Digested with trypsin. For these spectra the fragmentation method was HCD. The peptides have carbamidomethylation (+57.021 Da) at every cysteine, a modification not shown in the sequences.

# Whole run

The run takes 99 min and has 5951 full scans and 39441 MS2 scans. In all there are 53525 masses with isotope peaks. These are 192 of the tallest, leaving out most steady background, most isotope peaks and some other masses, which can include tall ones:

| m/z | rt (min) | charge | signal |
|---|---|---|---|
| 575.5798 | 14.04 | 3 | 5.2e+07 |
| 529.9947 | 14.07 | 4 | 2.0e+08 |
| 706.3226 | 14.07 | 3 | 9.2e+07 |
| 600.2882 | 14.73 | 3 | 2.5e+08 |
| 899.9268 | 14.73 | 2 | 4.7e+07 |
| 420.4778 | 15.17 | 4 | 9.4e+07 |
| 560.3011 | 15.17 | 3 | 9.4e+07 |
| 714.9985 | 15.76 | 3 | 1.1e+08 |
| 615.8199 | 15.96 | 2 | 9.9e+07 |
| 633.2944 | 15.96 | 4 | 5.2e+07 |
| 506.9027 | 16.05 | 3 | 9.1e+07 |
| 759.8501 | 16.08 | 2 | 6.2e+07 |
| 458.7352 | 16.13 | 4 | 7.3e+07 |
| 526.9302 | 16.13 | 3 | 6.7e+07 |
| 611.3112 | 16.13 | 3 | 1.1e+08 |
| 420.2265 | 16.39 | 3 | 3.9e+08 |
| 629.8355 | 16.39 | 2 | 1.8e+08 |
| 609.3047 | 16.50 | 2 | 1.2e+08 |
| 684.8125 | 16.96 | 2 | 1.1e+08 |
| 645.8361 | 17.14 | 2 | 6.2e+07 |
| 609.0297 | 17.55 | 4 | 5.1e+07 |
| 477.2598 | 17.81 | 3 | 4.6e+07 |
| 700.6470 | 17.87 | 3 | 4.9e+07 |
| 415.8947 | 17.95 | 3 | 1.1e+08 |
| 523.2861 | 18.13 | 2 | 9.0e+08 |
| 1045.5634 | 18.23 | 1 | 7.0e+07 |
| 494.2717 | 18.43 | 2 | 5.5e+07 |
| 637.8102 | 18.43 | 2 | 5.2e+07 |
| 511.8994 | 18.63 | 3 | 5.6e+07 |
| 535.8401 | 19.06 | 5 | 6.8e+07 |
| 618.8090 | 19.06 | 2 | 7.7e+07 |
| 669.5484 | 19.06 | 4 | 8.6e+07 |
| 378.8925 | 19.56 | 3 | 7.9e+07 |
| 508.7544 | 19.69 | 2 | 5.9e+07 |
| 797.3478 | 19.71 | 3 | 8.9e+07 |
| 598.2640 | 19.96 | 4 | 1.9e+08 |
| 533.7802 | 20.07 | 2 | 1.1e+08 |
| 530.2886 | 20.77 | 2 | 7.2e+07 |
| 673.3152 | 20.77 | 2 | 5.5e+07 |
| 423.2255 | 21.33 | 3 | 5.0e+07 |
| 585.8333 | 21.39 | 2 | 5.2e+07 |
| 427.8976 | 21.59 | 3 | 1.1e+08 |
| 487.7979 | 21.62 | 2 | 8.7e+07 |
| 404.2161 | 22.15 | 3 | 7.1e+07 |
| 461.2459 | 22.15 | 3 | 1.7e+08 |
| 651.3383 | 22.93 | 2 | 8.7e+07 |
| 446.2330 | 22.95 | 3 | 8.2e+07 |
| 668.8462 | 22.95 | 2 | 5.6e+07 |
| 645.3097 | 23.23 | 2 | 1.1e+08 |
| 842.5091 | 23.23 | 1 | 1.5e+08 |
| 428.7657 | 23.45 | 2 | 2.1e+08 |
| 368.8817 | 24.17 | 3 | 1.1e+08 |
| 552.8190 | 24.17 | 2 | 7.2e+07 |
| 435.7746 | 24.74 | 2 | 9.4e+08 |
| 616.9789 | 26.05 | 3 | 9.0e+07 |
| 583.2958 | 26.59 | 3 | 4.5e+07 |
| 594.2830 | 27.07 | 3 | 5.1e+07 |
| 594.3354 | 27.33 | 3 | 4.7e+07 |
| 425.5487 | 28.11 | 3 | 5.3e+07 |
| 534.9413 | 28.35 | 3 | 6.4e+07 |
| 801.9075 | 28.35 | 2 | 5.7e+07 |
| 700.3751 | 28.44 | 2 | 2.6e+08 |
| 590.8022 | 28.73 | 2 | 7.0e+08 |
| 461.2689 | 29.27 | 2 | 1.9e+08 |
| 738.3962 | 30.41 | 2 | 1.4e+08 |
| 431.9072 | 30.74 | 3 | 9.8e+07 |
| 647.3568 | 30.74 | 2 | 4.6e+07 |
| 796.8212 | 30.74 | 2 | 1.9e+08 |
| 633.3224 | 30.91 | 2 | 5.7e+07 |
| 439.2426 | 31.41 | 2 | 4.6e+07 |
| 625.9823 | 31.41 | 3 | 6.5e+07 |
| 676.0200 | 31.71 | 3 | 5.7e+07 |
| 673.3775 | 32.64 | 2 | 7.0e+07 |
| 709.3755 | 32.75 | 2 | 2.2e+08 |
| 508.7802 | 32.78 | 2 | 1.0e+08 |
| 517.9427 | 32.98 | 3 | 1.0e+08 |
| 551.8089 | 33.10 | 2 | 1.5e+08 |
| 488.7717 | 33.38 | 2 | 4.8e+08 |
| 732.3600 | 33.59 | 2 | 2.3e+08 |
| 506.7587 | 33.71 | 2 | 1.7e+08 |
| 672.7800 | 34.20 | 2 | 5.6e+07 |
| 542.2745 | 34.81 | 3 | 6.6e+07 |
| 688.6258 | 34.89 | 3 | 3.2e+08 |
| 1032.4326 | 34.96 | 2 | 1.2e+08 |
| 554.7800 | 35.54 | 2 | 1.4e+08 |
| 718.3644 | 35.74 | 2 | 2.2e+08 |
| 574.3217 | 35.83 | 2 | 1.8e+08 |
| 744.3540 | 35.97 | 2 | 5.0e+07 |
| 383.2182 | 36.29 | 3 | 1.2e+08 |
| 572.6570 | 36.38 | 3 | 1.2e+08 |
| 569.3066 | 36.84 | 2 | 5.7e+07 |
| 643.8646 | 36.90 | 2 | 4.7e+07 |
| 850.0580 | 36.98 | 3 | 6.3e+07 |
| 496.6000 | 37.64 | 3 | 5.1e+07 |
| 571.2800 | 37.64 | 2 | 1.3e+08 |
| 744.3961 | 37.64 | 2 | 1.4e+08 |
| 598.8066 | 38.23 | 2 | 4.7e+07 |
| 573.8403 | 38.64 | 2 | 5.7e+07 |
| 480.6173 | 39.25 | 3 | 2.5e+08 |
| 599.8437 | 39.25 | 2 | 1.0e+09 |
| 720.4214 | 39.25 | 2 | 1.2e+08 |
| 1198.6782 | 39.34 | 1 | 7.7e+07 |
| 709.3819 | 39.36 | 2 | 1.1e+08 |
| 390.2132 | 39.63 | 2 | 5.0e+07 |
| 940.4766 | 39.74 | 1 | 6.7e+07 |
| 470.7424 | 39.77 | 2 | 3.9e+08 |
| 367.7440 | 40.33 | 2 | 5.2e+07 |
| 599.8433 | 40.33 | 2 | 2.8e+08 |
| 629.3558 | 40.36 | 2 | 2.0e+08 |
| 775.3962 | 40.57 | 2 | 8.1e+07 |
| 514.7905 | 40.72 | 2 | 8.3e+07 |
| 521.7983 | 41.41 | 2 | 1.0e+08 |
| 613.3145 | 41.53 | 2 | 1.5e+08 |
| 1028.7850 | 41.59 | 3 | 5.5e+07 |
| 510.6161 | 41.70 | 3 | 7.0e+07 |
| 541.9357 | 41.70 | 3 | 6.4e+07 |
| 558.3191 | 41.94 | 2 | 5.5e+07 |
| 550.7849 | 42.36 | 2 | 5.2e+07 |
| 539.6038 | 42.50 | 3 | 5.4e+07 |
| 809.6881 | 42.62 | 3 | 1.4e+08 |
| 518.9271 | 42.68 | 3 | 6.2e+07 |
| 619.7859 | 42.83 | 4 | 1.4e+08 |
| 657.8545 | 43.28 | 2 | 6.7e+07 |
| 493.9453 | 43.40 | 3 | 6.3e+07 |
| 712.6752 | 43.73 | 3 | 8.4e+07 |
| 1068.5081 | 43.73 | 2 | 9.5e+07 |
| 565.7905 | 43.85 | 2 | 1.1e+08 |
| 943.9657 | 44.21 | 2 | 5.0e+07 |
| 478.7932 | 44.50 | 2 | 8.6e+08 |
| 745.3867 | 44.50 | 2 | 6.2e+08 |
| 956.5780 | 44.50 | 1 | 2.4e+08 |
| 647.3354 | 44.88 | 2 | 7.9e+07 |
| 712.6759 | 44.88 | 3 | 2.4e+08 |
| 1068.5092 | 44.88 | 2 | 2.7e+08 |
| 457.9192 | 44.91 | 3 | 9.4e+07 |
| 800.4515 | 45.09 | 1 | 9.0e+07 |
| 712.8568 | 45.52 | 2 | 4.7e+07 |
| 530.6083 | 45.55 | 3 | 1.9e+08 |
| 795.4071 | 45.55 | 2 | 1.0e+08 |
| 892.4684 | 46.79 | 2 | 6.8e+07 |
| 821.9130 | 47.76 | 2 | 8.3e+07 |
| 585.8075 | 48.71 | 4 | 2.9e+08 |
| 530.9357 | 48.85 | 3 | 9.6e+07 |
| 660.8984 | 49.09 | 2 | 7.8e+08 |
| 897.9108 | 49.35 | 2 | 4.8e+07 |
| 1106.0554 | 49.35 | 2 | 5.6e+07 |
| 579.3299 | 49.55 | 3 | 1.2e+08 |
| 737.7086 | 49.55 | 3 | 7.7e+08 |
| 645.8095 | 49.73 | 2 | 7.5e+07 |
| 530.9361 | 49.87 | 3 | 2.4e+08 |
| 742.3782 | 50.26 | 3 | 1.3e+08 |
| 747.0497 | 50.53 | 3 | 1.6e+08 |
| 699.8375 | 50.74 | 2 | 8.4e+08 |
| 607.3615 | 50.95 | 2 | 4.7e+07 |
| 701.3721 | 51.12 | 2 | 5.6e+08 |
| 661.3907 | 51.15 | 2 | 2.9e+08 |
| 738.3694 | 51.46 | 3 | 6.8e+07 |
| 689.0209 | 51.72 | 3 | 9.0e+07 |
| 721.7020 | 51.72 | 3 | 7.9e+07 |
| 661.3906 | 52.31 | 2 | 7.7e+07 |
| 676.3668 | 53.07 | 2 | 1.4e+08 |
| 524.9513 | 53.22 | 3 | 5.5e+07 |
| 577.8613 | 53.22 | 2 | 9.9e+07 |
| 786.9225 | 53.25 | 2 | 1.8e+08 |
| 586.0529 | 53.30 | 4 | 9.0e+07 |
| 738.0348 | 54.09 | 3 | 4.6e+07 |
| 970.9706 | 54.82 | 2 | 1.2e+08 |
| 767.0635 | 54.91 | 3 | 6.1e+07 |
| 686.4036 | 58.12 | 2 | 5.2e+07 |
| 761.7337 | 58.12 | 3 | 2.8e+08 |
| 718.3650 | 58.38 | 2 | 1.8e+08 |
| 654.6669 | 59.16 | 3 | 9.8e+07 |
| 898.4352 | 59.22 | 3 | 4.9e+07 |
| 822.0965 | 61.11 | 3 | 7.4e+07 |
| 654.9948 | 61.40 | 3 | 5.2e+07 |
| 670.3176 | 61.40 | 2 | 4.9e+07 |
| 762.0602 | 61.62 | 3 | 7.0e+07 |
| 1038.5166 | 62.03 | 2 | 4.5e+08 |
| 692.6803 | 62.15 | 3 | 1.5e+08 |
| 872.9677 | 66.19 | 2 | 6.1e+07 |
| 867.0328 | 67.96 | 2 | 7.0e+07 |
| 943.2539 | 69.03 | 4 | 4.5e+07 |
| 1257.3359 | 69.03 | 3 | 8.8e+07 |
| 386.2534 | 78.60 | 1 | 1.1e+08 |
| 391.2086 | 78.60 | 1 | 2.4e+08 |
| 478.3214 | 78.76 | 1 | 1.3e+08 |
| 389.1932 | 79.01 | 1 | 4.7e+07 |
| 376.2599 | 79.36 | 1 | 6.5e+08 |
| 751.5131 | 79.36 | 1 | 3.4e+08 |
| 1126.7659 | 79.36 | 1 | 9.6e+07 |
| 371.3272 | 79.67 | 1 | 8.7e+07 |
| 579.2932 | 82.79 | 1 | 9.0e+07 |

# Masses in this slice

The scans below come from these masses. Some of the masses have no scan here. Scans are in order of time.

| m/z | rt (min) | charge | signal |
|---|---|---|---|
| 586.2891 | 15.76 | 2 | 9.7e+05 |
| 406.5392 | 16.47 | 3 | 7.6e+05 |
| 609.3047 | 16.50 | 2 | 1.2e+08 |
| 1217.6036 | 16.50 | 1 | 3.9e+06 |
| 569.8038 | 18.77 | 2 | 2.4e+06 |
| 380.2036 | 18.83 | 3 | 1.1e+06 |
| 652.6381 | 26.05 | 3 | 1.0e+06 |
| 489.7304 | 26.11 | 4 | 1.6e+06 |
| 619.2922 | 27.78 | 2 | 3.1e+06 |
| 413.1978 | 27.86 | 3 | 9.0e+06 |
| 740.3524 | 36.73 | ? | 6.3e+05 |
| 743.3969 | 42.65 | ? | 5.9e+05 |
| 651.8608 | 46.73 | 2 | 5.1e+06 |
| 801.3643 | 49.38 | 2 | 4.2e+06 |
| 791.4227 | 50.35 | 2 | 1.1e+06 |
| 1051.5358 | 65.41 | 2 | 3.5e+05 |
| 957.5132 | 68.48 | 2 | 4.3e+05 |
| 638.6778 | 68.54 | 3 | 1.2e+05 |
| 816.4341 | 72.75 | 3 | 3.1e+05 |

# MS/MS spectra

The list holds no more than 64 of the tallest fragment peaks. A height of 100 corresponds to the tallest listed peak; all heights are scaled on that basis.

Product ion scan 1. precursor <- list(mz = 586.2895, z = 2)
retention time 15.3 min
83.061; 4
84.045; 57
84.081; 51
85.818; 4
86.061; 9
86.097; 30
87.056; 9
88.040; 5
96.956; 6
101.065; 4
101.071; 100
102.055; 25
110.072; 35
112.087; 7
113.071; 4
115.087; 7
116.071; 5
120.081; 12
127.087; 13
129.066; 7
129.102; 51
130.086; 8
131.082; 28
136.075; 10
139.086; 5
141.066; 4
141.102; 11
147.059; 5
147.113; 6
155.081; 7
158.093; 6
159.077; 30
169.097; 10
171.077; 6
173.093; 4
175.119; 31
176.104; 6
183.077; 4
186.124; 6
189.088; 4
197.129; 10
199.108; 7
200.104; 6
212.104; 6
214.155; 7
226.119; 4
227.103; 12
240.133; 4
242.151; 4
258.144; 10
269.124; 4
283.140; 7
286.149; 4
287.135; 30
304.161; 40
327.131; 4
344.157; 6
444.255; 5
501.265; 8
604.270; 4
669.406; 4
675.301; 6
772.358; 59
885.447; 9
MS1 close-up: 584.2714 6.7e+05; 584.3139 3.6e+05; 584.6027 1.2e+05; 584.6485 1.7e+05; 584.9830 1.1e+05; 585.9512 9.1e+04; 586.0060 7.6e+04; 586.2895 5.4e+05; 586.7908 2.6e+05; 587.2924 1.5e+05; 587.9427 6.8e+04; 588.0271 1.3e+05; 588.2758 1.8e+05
Peptide matches:
1) SAQLPANADER	99%
Marked peaks:
* 84.045 = immonium E-H2O
* 86.097 = immonium L/I
* 87.056 = immonium N
* 88.040 = immonium D
* 101.071 = immonium Q
* 102.055 = immonium E
* 112.087 = immonium R-NH3
* 131.082 = a2
* 141.066 = b2-H2O
* 158.093 = y1-NH3
* 159.077 = b2
* 175.119 = y1
* 269.124 = b3-H2O
* 283.140 = int PAN
* 286.149 = y2-H2O
* 287.135 = b3
* 304.161 = y2
* 604.270 = y5
* 675.301 = y6
* 772.358 = y7
* 885.447 = y8

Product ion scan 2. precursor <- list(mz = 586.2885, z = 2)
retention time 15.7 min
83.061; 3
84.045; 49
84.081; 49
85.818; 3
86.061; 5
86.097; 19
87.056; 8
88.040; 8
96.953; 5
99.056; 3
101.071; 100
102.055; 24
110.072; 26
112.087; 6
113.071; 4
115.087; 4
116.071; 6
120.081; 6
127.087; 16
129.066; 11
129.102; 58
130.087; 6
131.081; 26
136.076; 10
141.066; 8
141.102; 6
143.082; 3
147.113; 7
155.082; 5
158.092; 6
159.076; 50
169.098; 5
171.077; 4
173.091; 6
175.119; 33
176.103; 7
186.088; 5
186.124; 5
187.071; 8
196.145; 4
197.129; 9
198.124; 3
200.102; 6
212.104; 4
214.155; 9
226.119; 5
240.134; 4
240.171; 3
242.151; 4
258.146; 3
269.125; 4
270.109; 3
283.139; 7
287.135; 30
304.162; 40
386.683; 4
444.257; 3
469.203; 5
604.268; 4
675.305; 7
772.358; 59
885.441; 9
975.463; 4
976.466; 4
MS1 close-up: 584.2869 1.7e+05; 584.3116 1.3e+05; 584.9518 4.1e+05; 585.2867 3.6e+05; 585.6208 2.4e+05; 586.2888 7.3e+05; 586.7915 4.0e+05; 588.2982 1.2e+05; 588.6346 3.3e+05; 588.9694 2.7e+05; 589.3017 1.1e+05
Same precursor as scan 1 and at about the same time. Recurring here: scan 1's b2, b3, y1, y2, y5, y6, y7 and y8.
Peptide matches:
1) SAQLPANADER	99%
Marked peaks:
* 84.045 = immonium E-H2O
* 86.097 = immonium L/I
* 87.056 = immonium N
* 88.040 = immonium D
* 101.071 = immonium Q
* 102.055 = immonium E
* 112.087 = immonium R-NH3
* 131.081 = a2
* 141.066 = b2-H2O
* 158.092 = y1-NH3
* 159.076 = b2
* 175.119 = y1
* 269.125 = b3-H2O
* 270.109 = b3-NH3
* 283.139 = int PAN
* 287.135 = b3
* 304.162 = y2
* 386.683 = y7^2
* 469.203 = int PANAD
* 604.268 = y5
* 675.305 = y6
* 772.358 = y7
* 885.441 = y8

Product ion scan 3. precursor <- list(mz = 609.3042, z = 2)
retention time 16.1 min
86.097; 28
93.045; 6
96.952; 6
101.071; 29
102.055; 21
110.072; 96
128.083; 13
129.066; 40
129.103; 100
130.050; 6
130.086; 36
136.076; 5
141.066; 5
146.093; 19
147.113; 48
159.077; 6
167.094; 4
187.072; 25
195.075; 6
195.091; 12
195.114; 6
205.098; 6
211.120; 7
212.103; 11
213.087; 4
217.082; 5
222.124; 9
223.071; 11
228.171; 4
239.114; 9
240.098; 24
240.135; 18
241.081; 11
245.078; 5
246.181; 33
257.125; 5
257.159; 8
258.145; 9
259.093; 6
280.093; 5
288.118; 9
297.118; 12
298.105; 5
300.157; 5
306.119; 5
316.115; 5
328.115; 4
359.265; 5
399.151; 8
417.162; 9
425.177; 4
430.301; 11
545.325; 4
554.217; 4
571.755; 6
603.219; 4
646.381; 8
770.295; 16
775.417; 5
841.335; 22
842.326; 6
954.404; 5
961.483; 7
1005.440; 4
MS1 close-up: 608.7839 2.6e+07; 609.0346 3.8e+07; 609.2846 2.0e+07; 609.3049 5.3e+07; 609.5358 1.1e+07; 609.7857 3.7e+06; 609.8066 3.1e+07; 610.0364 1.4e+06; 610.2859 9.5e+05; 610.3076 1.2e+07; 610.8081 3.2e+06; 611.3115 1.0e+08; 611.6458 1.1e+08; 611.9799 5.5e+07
Peptide matches:
1) QQGEETDAIVK	99%
Marked peaks:
* 86.097 = immonium L/I
* 101.071 = a1
* 102.055 = immonium E
* 129.103 = y1-H2O
* 130.086 = y1-NH3
* 147.113 = y1
* 228.171 = y2-H2O
* 239.114 = b2-H2O
* 240.098 = b2-NH3
* 246.181 = y2
* 257.125 = b2
* 288.118 = int TDA
* 297.118 = b3-NH3
* 298.105 = int GEE-H2O
* 300.157 = int DAI
* 316.115 = int GEE
* 359.265 = y3
* 417.162 = int GEET
* 425.177 = b4-H2O
* 430.301 = y4
* 545.325 = y5
* 554.217 = b5-H2O
* 646.381 = y6
* 770.295 = b7-H2O
* 775.417 = y7
* 841.335 = b8-H2O
* 842.326 = b8-NH3
* 954.404 = b9-H2O
* 961.483 = y9

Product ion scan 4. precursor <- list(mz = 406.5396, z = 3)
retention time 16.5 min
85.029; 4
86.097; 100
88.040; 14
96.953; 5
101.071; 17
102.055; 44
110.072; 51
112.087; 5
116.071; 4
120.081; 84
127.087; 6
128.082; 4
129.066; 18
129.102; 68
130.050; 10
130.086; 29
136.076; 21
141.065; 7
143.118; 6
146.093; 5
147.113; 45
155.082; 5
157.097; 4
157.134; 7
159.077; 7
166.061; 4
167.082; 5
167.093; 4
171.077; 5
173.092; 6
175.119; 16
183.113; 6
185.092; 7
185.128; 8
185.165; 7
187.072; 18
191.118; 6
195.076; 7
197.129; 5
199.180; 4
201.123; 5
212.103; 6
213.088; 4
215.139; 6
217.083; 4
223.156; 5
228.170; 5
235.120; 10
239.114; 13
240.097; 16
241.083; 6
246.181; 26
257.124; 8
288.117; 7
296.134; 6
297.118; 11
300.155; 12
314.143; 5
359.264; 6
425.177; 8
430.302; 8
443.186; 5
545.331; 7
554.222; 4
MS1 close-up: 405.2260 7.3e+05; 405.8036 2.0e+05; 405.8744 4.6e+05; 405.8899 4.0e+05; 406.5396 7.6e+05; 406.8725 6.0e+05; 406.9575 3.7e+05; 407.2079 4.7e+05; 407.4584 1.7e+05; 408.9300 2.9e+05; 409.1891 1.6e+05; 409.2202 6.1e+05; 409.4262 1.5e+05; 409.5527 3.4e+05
Same neutral mass as scan 3, in a different charge state and at about the same time. Shared peaks include that scan's b2, y1, y2, y3, y4 and y5.
Peptide matches:
1) QQGEETDAIVK	99%
Marked peaks:
* 86.097 = immonium L/I
* 88.040 = immonium D
* 101.071 = a1
* 102.055 = immonium E
* 129.102 = y1-H2O
* 130.086 = y1-NH3
* 147.113 = y1
* 228.170 = y2-H2O
* 239.114 = b2-H2O
* 240.097 = b2-NH3
* 246.181 = y2
* 257.124 = b2
* 288.117 = int TDA
* 296.134 = b3-H2O
* 297.118 = b3-NH3
* 300.155 = int DAI
* 314.143 = b3
* 359.264 = y3
* 425.177 = b4-H2O
* 430.302 = y4
* 443.186 = b4
* 545.331 = y5
* 554.222 = b5-H2O

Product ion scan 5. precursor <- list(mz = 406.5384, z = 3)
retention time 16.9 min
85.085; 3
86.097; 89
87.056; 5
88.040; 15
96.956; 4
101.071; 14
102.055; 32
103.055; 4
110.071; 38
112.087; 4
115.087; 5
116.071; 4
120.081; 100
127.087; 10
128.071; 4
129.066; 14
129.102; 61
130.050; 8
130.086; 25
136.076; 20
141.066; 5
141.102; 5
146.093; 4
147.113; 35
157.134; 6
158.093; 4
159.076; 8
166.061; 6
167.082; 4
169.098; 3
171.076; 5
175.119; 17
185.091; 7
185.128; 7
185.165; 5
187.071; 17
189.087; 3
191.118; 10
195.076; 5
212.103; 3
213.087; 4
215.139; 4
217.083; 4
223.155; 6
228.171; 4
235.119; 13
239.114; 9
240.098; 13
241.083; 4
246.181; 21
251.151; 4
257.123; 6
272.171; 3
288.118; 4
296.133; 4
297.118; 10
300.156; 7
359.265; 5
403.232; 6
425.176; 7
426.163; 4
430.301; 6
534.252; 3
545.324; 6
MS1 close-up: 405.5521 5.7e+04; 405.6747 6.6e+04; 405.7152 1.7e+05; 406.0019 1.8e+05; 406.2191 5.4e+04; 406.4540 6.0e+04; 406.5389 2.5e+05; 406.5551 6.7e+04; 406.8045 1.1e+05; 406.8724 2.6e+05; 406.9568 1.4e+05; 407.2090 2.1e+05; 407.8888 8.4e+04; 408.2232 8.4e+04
Same neutral mass as scan 3, at another charge. Shared peaks include that scan's b2, y1, y2, y3, y4 and y5.
Peptide matches:
1) QQGEETDAIVK	99%
Marked peaks:
* 86.097 = immonium L/I
* 88.040 = immonium D
* 101.071 = a1
* 102.055 = immonium E
* 129.102 = y1-H2O
* 130.086 = y1-NH3
* 147.113 = y1
* 228.171 = y2-H2O
* 239.114 = b2-H2O
* 240.098 = b2-NH3
* 246.181 = y2
* 257.123 = b2
* 288.118 = int TDA
* 296.133 = b3-H2O
* 297.118 = b3-NH3
* 300.156 = int DAI
* 359.265 = y3
* 425.176 = b4-H2O
* 426.163 = b4-NH3
* 430.301 = y4
* 545.324 = y5

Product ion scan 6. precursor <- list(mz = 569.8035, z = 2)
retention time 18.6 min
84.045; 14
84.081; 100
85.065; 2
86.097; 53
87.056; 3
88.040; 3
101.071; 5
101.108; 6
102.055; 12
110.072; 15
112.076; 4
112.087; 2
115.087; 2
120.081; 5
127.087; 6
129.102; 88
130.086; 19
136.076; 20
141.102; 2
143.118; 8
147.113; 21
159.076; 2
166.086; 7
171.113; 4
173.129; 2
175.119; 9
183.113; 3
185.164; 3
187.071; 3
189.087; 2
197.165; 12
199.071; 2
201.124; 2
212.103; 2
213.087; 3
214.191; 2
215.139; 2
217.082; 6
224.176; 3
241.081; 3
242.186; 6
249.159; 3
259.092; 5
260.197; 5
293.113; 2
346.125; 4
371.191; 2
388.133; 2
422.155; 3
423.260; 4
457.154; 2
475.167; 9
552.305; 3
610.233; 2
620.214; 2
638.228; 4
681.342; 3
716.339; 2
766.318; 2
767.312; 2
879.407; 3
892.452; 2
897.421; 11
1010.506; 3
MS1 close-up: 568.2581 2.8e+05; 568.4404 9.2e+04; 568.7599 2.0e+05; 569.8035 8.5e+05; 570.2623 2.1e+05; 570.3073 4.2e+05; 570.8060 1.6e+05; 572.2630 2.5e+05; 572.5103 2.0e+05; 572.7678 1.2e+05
Peptide matches:
1) KISEEEYIK	99%
Marked peaks:
* 84.045 = immonium E-H2O
* 84.081 = immonium K-NH3
* 86.097 = immonium L/I
* 101.108 = a1
* 102.055 = immonium E
* 129.102 = y1-H2O
* 130.086 = y1-NH3
* 136.076 = immonium Y
* 147.113 = y1
* 214.191 = a2
* 224.176 = b2-H2O
* 242.186 = b2
* 260.197 = y2
* 346.125 = int SEE
* 388.133 = int EEE
* 422.155 = int EEY
* 423.260 = y3
* 475.167 = int SEEE
* 552.305 = y4
* 681.342 = y5
* 716.339 = b6
* 879.407 = b7
* 897.421 = y7
* 1010.506 = y8

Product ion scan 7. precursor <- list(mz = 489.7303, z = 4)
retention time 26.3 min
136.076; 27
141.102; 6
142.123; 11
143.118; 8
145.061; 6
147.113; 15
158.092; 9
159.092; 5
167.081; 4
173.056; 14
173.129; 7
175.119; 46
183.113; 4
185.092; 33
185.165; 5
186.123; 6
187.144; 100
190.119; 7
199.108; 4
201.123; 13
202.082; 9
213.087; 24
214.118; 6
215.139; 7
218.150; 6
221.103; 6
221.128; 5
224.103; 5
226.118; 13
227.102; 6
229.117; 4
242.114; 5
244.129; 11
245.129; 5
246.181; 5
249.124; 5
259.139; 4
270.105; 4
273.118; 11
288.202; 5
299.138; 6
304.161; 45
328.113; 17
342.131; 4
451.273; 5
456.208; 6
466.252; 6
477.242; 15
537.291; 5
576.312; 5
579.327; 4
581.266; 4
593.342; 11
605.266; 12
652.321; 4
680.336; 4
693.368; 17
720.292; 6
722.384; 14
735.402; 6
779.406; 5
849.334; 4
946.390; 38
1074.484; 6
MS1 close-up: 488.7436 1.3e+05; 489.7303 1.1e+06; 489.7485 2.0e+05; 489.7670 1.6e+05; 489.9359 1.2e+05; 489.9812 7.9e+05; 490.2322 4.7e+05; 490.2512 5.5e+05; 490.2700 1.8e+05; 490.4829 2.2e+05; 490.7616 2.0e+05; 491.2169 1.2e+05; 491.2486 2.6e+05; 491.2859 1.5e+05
Peptide matches:
1) TIPDPDDKKPEDWDER	99%
Marked peaks:
* 158.092 = y1-NH3
* 159.092 = immonium W
* 175.119 = y1
* 187.144 = a2
* 215.139 = b2
* 304.161 = y2
* 328.113 = int DPD
* 342.131 = int PED
* 456.208 = int PDDK
* 581.266 = y14^3
* 605.266 = y4
* 720.292 = y5
* 849.334 = y6
* 946.390 = y7
* 1074.484 = y8

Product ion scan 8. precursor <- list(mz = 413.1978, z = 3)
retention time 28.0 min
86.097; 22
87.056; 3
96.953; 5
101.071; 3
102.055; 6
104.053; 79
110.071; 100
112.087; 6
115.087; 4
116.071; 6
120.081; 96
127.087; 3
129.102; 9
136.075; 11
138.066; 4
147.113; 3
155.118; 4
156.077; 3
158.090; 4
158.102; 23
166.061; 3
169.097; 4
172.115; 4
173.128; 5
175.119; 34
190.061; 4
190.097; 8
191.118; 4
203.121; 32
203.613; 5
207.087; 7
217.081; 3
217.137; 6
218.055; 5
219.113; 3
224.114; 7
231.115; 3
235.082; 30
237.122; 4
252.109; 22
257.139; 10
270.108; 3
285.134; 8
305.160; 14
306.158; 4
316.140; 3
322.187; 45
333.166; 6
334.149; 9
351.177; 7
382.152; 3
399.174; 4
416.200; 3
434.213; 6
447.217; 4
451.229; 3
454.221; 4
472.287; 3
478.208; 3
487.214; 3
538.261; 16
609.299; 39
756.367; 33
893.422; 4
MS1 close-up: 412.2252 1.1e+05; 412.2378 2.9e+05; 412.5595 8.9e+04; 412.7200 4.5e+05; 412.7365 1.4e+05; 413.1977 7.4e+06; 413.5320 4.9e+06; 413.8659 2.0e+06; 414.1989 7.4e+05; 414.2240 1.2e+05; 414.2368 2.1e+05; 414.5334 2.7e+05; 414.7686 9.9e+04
Peptide matches:
1) MVNHFASEFR	99%
Marked peaks:
* 87.056 = immonium N
* 102.055 = immonium E
* 104.053 = immonium M
* 110.071 = immonium H
* 112.087 = immonium R-NH3
* 120.081 = immonium F
* 158.090 = y1-NH3
* 175.119 = y1
* 191.118 = int FA-CO
* 203.121 = a2
* 217.081 = int SE
* 219.113 = int FA
* 224.114 = int NH-CO
* 231.115 = b2
* 252.109 = int NH
* 257.139 = int HF-CO
* 285.134 = int HF
* 305.160 = y2-NH3
* 322.187 = y2
* 351.177 = int VNH
* 447.217 = y7^2
* 451.229 = y3
* 538.261 = y4
* 609.299 = y5
* 756.367 = y6
* 893.422 = y7

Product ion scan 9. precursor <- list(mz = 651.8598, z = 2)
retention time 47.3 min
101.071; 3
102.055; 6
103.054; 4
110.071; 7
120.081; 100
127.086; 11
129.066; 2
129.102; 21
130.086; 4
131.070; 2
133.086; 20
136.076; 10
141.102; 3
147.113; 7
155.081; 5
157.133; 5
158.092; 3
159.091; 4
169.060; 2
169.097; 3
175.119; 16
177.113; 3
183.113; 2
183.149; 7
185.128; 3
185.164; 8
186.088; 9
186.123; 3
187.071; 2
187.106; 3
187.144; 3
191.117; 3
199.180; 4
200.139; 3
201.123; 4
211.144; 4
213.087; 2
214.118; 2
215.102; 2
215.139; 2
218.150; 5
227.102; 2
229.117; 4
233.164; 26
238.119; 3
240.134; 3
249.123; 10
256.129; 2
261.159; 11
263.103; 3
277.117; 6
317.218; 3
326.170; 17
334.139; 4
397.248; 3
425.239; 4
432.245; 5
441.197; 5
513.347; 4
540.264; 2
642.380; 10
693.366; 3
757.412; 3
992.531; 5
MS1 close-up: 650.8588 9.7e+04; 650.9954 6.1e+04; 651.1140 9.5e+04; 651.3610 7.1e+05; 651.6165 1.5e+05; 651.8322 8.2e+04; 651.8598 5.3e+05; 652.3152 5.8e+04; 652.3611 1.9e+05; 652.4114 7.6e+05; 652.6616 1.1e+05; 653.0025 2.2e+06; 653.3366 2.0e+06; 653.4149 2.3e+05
Peptide matches:
1) FLANVDPIDVAK via the M+1 peak	90%
Marked peaks:
* 120.081 = immonium F
* 129.102 = y1-H2O
* 130.086 = y1-NH3
* 147.113 = y1
* 200.139 = y2-H2O
* 201.123 = y2-NH3
* 218.150 = y2
* 233.164 = a2
* 261.159 = b2
* 317.218 = y3
* 326.170 = int DPI
* 425.239 = int VDPI
* 432.245 = y4
* 441.197 = int DPID
* 642.380 = y6
* 757.412 = y7

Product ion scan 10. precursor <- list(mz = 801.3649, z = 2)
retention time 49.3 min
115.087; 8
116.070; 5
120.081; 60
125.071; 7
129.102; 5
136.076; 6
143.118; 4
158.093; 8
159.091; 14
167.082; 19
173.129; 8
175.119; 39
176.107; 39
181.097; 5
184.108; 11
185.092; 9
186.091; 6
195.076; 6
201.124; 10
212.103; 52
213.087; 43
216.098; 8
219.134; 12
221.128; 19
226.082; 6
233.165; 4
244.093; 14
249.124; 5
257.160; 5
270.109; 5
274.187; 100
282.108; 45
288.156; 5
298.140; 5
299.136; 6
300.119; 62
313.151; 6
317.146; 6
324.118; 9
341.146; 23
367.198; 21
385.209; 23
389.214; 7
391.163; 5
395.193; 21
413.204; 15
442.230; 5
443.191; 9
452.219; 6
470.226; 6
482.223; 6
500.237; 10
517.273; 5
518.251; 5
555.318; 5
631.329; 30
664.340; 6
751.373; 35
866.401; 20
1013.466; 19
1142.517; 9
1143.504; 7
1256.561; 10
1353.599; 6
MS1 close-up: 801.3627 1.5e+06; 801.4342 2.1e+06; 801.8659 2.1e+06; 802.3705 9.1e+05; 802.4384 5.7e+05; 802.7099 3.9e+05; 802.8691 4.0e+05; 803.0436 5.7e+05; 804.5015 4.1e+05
Peptide matches:
1) FTPNEFDSFQDVR	99%
Marked peaks:
* 120.081 = immonium F
* 158.093 = y1-NH3
* 175.119 = y1
* 221.128 = a2
* 249.124 = b2
* 257.160 = y2-NH3
* 274.187 = y2
* 313.151 = int TPN
* 341.146 = int PNE
* 389.214 = y3
* 391.163 = int NEF
* 443.191 = b4-NH3
* 517.273 = y4
* 664.340 = y5
* 751.373 = y6
* 866.401 = y7
* 1013.466 = y8
* 1142.517 = y9
* 1256.561 = y10
* 1353.599 = y11

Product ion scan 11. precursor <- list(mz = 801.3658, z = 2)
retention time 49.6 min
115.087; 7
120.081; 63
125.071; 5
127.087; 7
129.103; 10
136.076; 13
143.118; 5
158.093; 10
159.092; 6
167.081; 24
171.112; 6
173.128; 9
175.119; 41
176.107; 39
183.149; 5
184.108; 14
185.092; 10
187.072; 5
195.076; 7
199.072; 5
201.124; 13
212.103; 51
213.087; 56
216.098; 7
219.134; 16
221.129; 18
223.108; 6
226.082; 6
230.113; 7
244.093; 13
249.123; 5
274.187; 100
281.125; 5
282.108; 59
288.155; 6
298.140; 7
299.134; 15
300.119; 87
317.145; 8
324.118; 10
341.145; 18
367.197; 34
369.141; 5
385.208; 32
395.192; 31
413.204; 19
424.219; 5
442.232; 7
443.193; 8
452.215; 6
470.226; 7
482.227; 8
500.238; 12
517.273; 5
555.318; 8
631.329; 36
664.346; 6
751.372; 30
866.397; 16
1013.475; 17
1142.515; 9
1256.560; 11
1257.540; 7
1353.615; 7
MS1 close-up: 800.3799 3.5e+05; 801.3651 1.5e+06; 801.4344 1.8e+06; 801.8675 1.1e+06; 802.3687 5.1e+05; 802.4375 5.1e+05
The same precursor as scan 10 and at about the same time. Shared peaks include scan 10's y4, y5, y6, y7, y8, y9, y10 and y11.
Peptide matches:
1) FTPNEFDSFQDVR	99%
Marked peaks:
* 120.081 = immonium F
* 158.093 = y1-NH3
* 175.119 = y1
* 221.129 = a2
* 249.123 = b2
* 274.187 = y2
* 341.145 = int PNE
* 443.193 = b4-NH3
* 500.238 = y4-NH3
* 517.273 = y4
* 664.346 = y5
* 751.372 = y6
* 866.397 = y7
* 1013.475 = y8
* 1142.515 = y9
* 1256.560 = y10
* 1353.615 = y11

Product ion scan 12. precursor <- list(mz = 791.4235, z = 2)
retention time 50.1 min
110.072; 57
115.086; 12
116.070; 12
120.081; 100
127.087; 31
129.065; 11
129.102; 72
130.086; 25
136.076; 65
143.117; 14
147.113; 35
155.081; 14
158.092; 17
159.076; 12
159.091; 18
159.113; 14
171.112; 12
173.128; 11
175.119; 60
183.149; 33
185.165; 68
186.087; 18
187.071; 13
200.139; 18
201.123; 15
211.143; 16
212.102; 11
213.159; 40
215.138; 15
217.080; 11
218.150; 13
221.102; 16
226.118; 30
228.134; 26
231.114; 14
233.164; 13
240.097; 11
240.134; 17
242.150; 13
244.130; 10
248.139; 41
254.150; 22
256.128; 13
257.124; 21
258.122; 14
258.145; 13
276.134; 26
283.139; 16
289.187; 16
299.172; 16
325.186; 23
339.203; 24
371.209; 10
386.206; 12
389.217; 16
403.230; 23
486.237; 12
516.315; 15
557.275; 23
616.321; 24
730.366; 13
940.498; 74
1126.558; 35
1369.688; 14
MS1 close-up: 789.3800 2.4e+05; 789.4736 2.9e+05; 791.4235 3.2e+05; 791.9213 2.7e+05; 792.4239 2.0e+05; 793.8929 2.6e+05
Peptide matches:
1) VLGSVGEPINPSAWR	90%
Marked peaks:
* 158.092 = y1-NH3
* 159.091 = immonium W
* 175.119 = y1
* 185.165 = a2
* 213.159 = b2
* 226.118 = int GSV-H2O
* 240.134 = int LGS-H2O
* 244.130 = int GSV
* 256.128 = int PSA
* 258.145 = int LGS
* 325.186 = int PIN
* 339.203 = b4-H2O
* 616.321 = y5
* 730.366 = y6
* 940.498 = y8
* 1126.558 = y10
* 1369.688 = y13

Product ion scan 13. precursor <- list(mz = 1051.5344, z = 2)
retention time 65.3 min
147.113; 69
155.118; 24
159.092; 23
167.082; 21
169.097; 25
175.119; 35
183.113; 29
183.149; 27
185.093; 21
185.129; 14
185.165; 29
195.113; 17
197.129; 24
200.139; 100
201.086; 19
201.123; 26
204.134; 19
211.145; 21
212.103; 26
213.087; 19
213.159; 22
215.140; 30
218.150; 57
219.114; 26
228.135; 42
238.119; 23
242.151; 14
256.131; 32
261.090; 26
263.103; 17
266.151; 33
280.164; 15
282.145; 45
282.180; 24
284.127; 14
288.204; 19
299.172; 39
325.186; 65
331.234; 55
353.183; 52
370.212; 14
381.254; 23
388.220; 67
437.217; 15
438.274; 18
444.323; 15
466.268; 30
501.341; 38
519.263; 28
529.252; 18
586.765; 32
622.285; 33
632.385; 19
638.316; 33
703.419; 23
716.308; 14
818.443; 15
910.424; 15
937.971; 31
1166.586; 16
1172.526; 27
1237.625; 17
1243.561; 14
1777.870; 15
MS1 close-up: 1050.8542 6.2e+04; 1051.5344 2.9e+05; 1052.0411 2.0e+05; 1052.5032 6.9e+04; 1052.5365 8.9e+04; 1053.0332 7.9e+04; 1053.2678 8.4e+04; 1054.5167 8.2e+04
Peptide matches:
1) NLPPSALGDASNFDAMGLLAK	99%
Marked peaks:
* 147.113 = y1
* 200.139 = a2
* 201.123 = y2-NH3
* 218.150 = y2
* 228.135 = b2
* 238.119 = int PSA-H2O
* 242.151 = int ALG
* 256.131 = int PSA
* 282.145 = int PPS
* 325.186 = b3
* 331.234 = y3
* 353.183 = int PPSA
* 444.323 = y4
* 466.268 = int PPSAL
* 501.341 = y5
* 632.385 = y6
* 703.419 = y7
* 818.443 = y8
* 937.971 = y19^2
* 1166.586 = y11
* 1237.625 = y12
* 1777.870 = y18

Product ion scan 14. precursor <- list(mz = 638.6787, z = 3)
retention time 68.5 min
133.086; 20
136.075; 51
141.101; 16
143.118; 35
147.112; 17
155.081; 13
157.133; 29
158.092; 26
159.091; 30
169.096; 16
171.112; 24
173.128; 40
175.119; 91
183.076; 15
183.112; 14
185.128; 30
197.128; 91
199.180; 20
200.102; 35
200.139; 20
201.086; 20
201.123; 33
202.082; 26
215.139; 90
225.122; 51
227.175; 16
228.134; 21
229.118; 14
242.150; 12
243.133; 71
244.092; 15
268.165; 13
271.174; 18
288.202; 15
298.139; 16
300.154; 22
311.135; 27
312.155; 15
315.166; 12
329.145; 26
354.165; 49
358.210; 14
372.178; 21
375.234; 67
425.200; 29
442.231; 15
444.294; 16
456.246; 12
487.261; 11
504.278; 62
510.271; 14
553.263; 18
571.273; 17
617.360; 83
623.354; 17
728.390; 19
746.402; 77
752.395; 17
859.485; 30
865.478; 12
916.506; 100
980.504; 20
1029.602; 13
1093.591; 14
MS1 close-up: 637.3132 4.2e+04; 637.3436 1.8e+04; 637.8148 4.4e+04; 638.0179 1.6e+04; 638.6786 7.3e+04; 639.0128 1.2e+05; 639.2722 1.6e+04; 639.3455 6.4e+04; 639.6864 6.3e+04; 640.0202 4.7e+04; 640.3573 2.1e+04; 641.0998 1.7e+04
Peptide matches:
1) ELEAQISNLGLELESLR	99%
Marked peaks:
* 143.118 = int LG-CO
* 158.092 = y1-NH3
* 171.112 = int LG
* 173.128 = int IS-CO
* 175.119 = y1
* 183.076 = int EA-H2O
* 183.112 = int IS-H2O
* 200.102 = int AQ
* 200.139 = int NL-CO
* 201.086 = int EA
* 201.123 = int IS
* 202.082 = int SN
* 215.139 = a2
* 225.122 = b2-H2O
* 228.134 = int NL
* 242.150 = int QI
* 243.133 = b2
* 271.174 = y2-NH3
* 288.202 = y2
* 300.154 = int GLE
* 311.135 = int EAQ-H2O
* 315.166 = int ISN
* 329.145 = int EAQ
* 354.165 = b3-H2O
* 358.210 = y3-NH3
* 372.178 = b3
* 375.234 = y3
* 425.200 = b4-H2O
* 442.231 = int LEAQ
* 504.278 = y4
* 553.263 = b5-H2O
* 571.273 = b5
* 617.360 = y5
* 728.390 = y6-H2O
* 746.402 = y6
* 859.485 = y7
* 916.506 = y8
* 980.504 = b9-H2O

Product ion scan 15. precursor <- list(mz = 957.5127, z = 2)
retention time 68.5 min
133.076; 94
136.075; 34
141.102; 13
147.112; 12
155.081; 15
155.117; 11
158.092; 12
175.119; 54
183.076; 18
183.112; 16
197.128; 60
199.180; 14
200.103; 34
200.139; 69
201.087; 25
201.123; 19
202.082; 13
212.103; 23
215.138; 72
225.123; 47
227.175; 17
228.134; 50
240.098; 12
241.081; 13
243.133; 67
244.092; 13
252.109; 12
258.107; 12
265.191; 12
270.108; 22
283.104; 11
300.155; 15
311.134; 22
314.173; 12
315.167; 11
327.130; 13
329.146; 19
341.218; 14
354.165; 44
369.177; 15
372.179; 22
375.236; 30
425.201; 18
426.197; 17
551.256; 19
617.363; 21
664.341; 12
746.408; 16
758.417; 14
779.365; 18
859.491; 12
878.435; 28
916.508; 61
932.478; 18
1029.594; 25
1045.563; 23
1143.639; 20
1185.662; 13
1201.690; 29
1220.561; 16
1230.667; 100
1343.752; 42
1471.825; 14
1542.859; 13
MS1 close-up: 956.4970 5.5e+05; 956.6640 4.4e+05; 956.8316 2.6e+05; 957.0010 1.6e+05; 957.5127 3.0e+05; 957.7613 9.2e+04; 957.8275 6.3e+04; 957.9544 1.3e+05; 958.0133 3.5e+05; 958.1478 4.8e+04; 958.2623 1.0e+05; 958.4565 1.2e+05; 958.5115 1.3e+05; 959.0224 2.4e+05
Same neutral mass as scan 14, at another charge and at about the same time. Recurring here: that scan's b2, b3, y1, y3, y5, y6, y7 and y8.
Peptide matches:
1) ELEAQISNLGLELESLR	99%
Marked peaks:
* 158.092 = y1-NH3
* 175.119 = y1
* 183.076 = int EA-H2O
* 183.112 = int IS-H2O
* 200.103 = int AQ
* 200.139 = int NL-CO
* 201.087 = int EA
* 201.123 = int IS
* 202.082 = int SN
* 215.138 = a2
* 225.123 = b2-H2O
* 228.134 = int NL
* 243.133 = b2
* 300.155 = int GLE
* 311.134 = int EAQ-H2O
* 314.173 = int LEA
* 315.167 = int ISN
* 329.146 = int EAQ
* 354.165 = b3-H2O
* 372.179 = b3
* 375.236 = y3
* 425.201 = b4-H2O
* 617.363 = y5
* 746.408 = y6
* 859.491 = y7
* 916.508 = y8
* 1029.594 = y9
* 1143.639 = y10
* 1230.667 = y11
* 1343.752 = y12
* 1471.825 = y13
* 1542.859 = y14

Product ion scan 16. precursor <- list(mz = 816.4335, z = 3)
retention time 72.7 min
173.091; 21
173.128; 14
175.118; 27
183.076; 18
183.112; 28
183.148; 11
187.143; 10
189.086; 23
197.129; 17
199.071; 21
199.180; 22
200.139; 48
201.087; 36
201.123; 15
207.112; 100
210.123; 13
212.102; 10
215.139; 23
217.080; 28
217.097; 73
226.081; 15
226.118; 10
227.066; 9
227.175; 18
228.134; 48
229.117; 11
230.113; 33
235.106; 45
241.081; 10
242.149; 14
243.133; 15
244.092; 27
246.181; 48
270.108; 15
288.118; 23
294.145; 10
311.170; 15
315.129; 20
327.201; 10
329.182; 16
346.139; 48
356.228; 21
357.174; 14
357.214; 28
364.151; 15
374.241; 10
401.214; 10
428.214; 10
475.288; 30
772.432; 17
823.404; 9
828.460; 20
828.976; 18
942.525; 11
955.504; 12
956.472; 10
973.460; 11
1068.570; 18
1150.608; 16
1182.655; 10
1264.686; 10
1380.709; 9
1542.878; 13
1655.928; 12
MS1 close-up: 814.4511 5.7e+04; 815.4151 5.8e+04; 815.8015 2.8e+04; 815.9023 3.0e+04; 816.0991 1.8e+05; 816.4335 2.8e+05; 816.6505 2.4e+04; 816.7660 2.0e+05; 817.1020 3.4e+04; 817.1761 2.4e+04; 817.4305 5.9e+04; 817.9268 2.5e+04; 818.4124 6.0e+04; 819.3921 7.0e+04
Peptide matches:
1) FSEAENLLEIVRDDLNLTQVK via the M+1 peak	65%
2) FSEAEN[Deamidated]LLEIVRDDLNLTQVK	20%
3) FSEAENLLEIVRDDLN[Deamidated]LTQVK	5%
Either deamidation, or the instrument picked a heavier isotope.
Marked peaks for the first candidate:
* 207.112 = a2
* 217.097 = b2-H2O
* 235.106 = b2
* 246.181 = y2
* 270.108 = int SEA-H2O
* 288.118 = int SEA
* 311.170 = int NLT-H2O
* 315.129 = int AEN
* 329.182 = int NLT
* 346.139 = b3-H2O
* 356.228 = y3-H2O
* 357.174 = int ENL
* 357.214 = y3-NH3
* 364.151 = b3
* 374.241 = y3
* 428.214 = int AENL
* 475.288 = y4
* 828.460 = y14^2
* 1150.608 = b20^2
* 1542.878 = y13
* 1655.928 = y14

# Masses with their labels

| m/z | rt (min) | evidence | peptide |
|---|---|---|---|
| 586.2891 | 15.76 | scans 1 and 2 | SAQLPANADER |
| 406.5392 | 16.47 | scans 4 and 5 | QQGEETDAIVK |
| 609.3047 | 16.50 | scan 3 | QQGEETDAIVK |
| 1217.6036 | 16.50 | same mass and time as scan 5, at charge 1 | QQGEETDAIVK |
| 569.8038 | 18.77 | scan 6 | KISEEEYIK |
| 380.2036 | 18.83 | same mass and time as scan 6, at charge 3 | KISEEEYIK |
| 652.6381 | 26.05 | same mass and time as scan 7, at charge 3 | TIPDPDDKKPEDWDER |
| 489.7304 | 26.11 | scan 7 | TIPDPDDKKPEDWDER |
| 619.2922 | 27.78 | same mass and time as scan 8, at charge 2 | MVNHFASEFR |
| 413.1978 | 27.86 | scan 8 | MVNHFASEFR |
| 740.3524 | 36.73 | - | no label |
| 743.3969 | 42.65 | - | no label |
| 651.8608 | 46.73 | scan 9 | FLANVDPIDVAK via the M+1 peak |
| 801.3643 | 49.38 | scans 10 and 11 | FTPNEFDSFQDVR |
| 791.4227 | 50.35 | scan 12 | VLGSVGEPINPSAWR |
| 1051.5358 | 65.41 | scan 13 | NLPPSALGDASNFDAMGLLAK |
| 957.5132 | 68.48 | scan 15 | ELEAQISNLGLELESLR |
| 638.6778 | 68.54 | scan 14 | ELEAQISNLGLELESLR |
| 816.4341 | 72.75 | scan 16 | FSEAENLLEIVRDDLNLTQVK via the M+1 peak (uncertain) |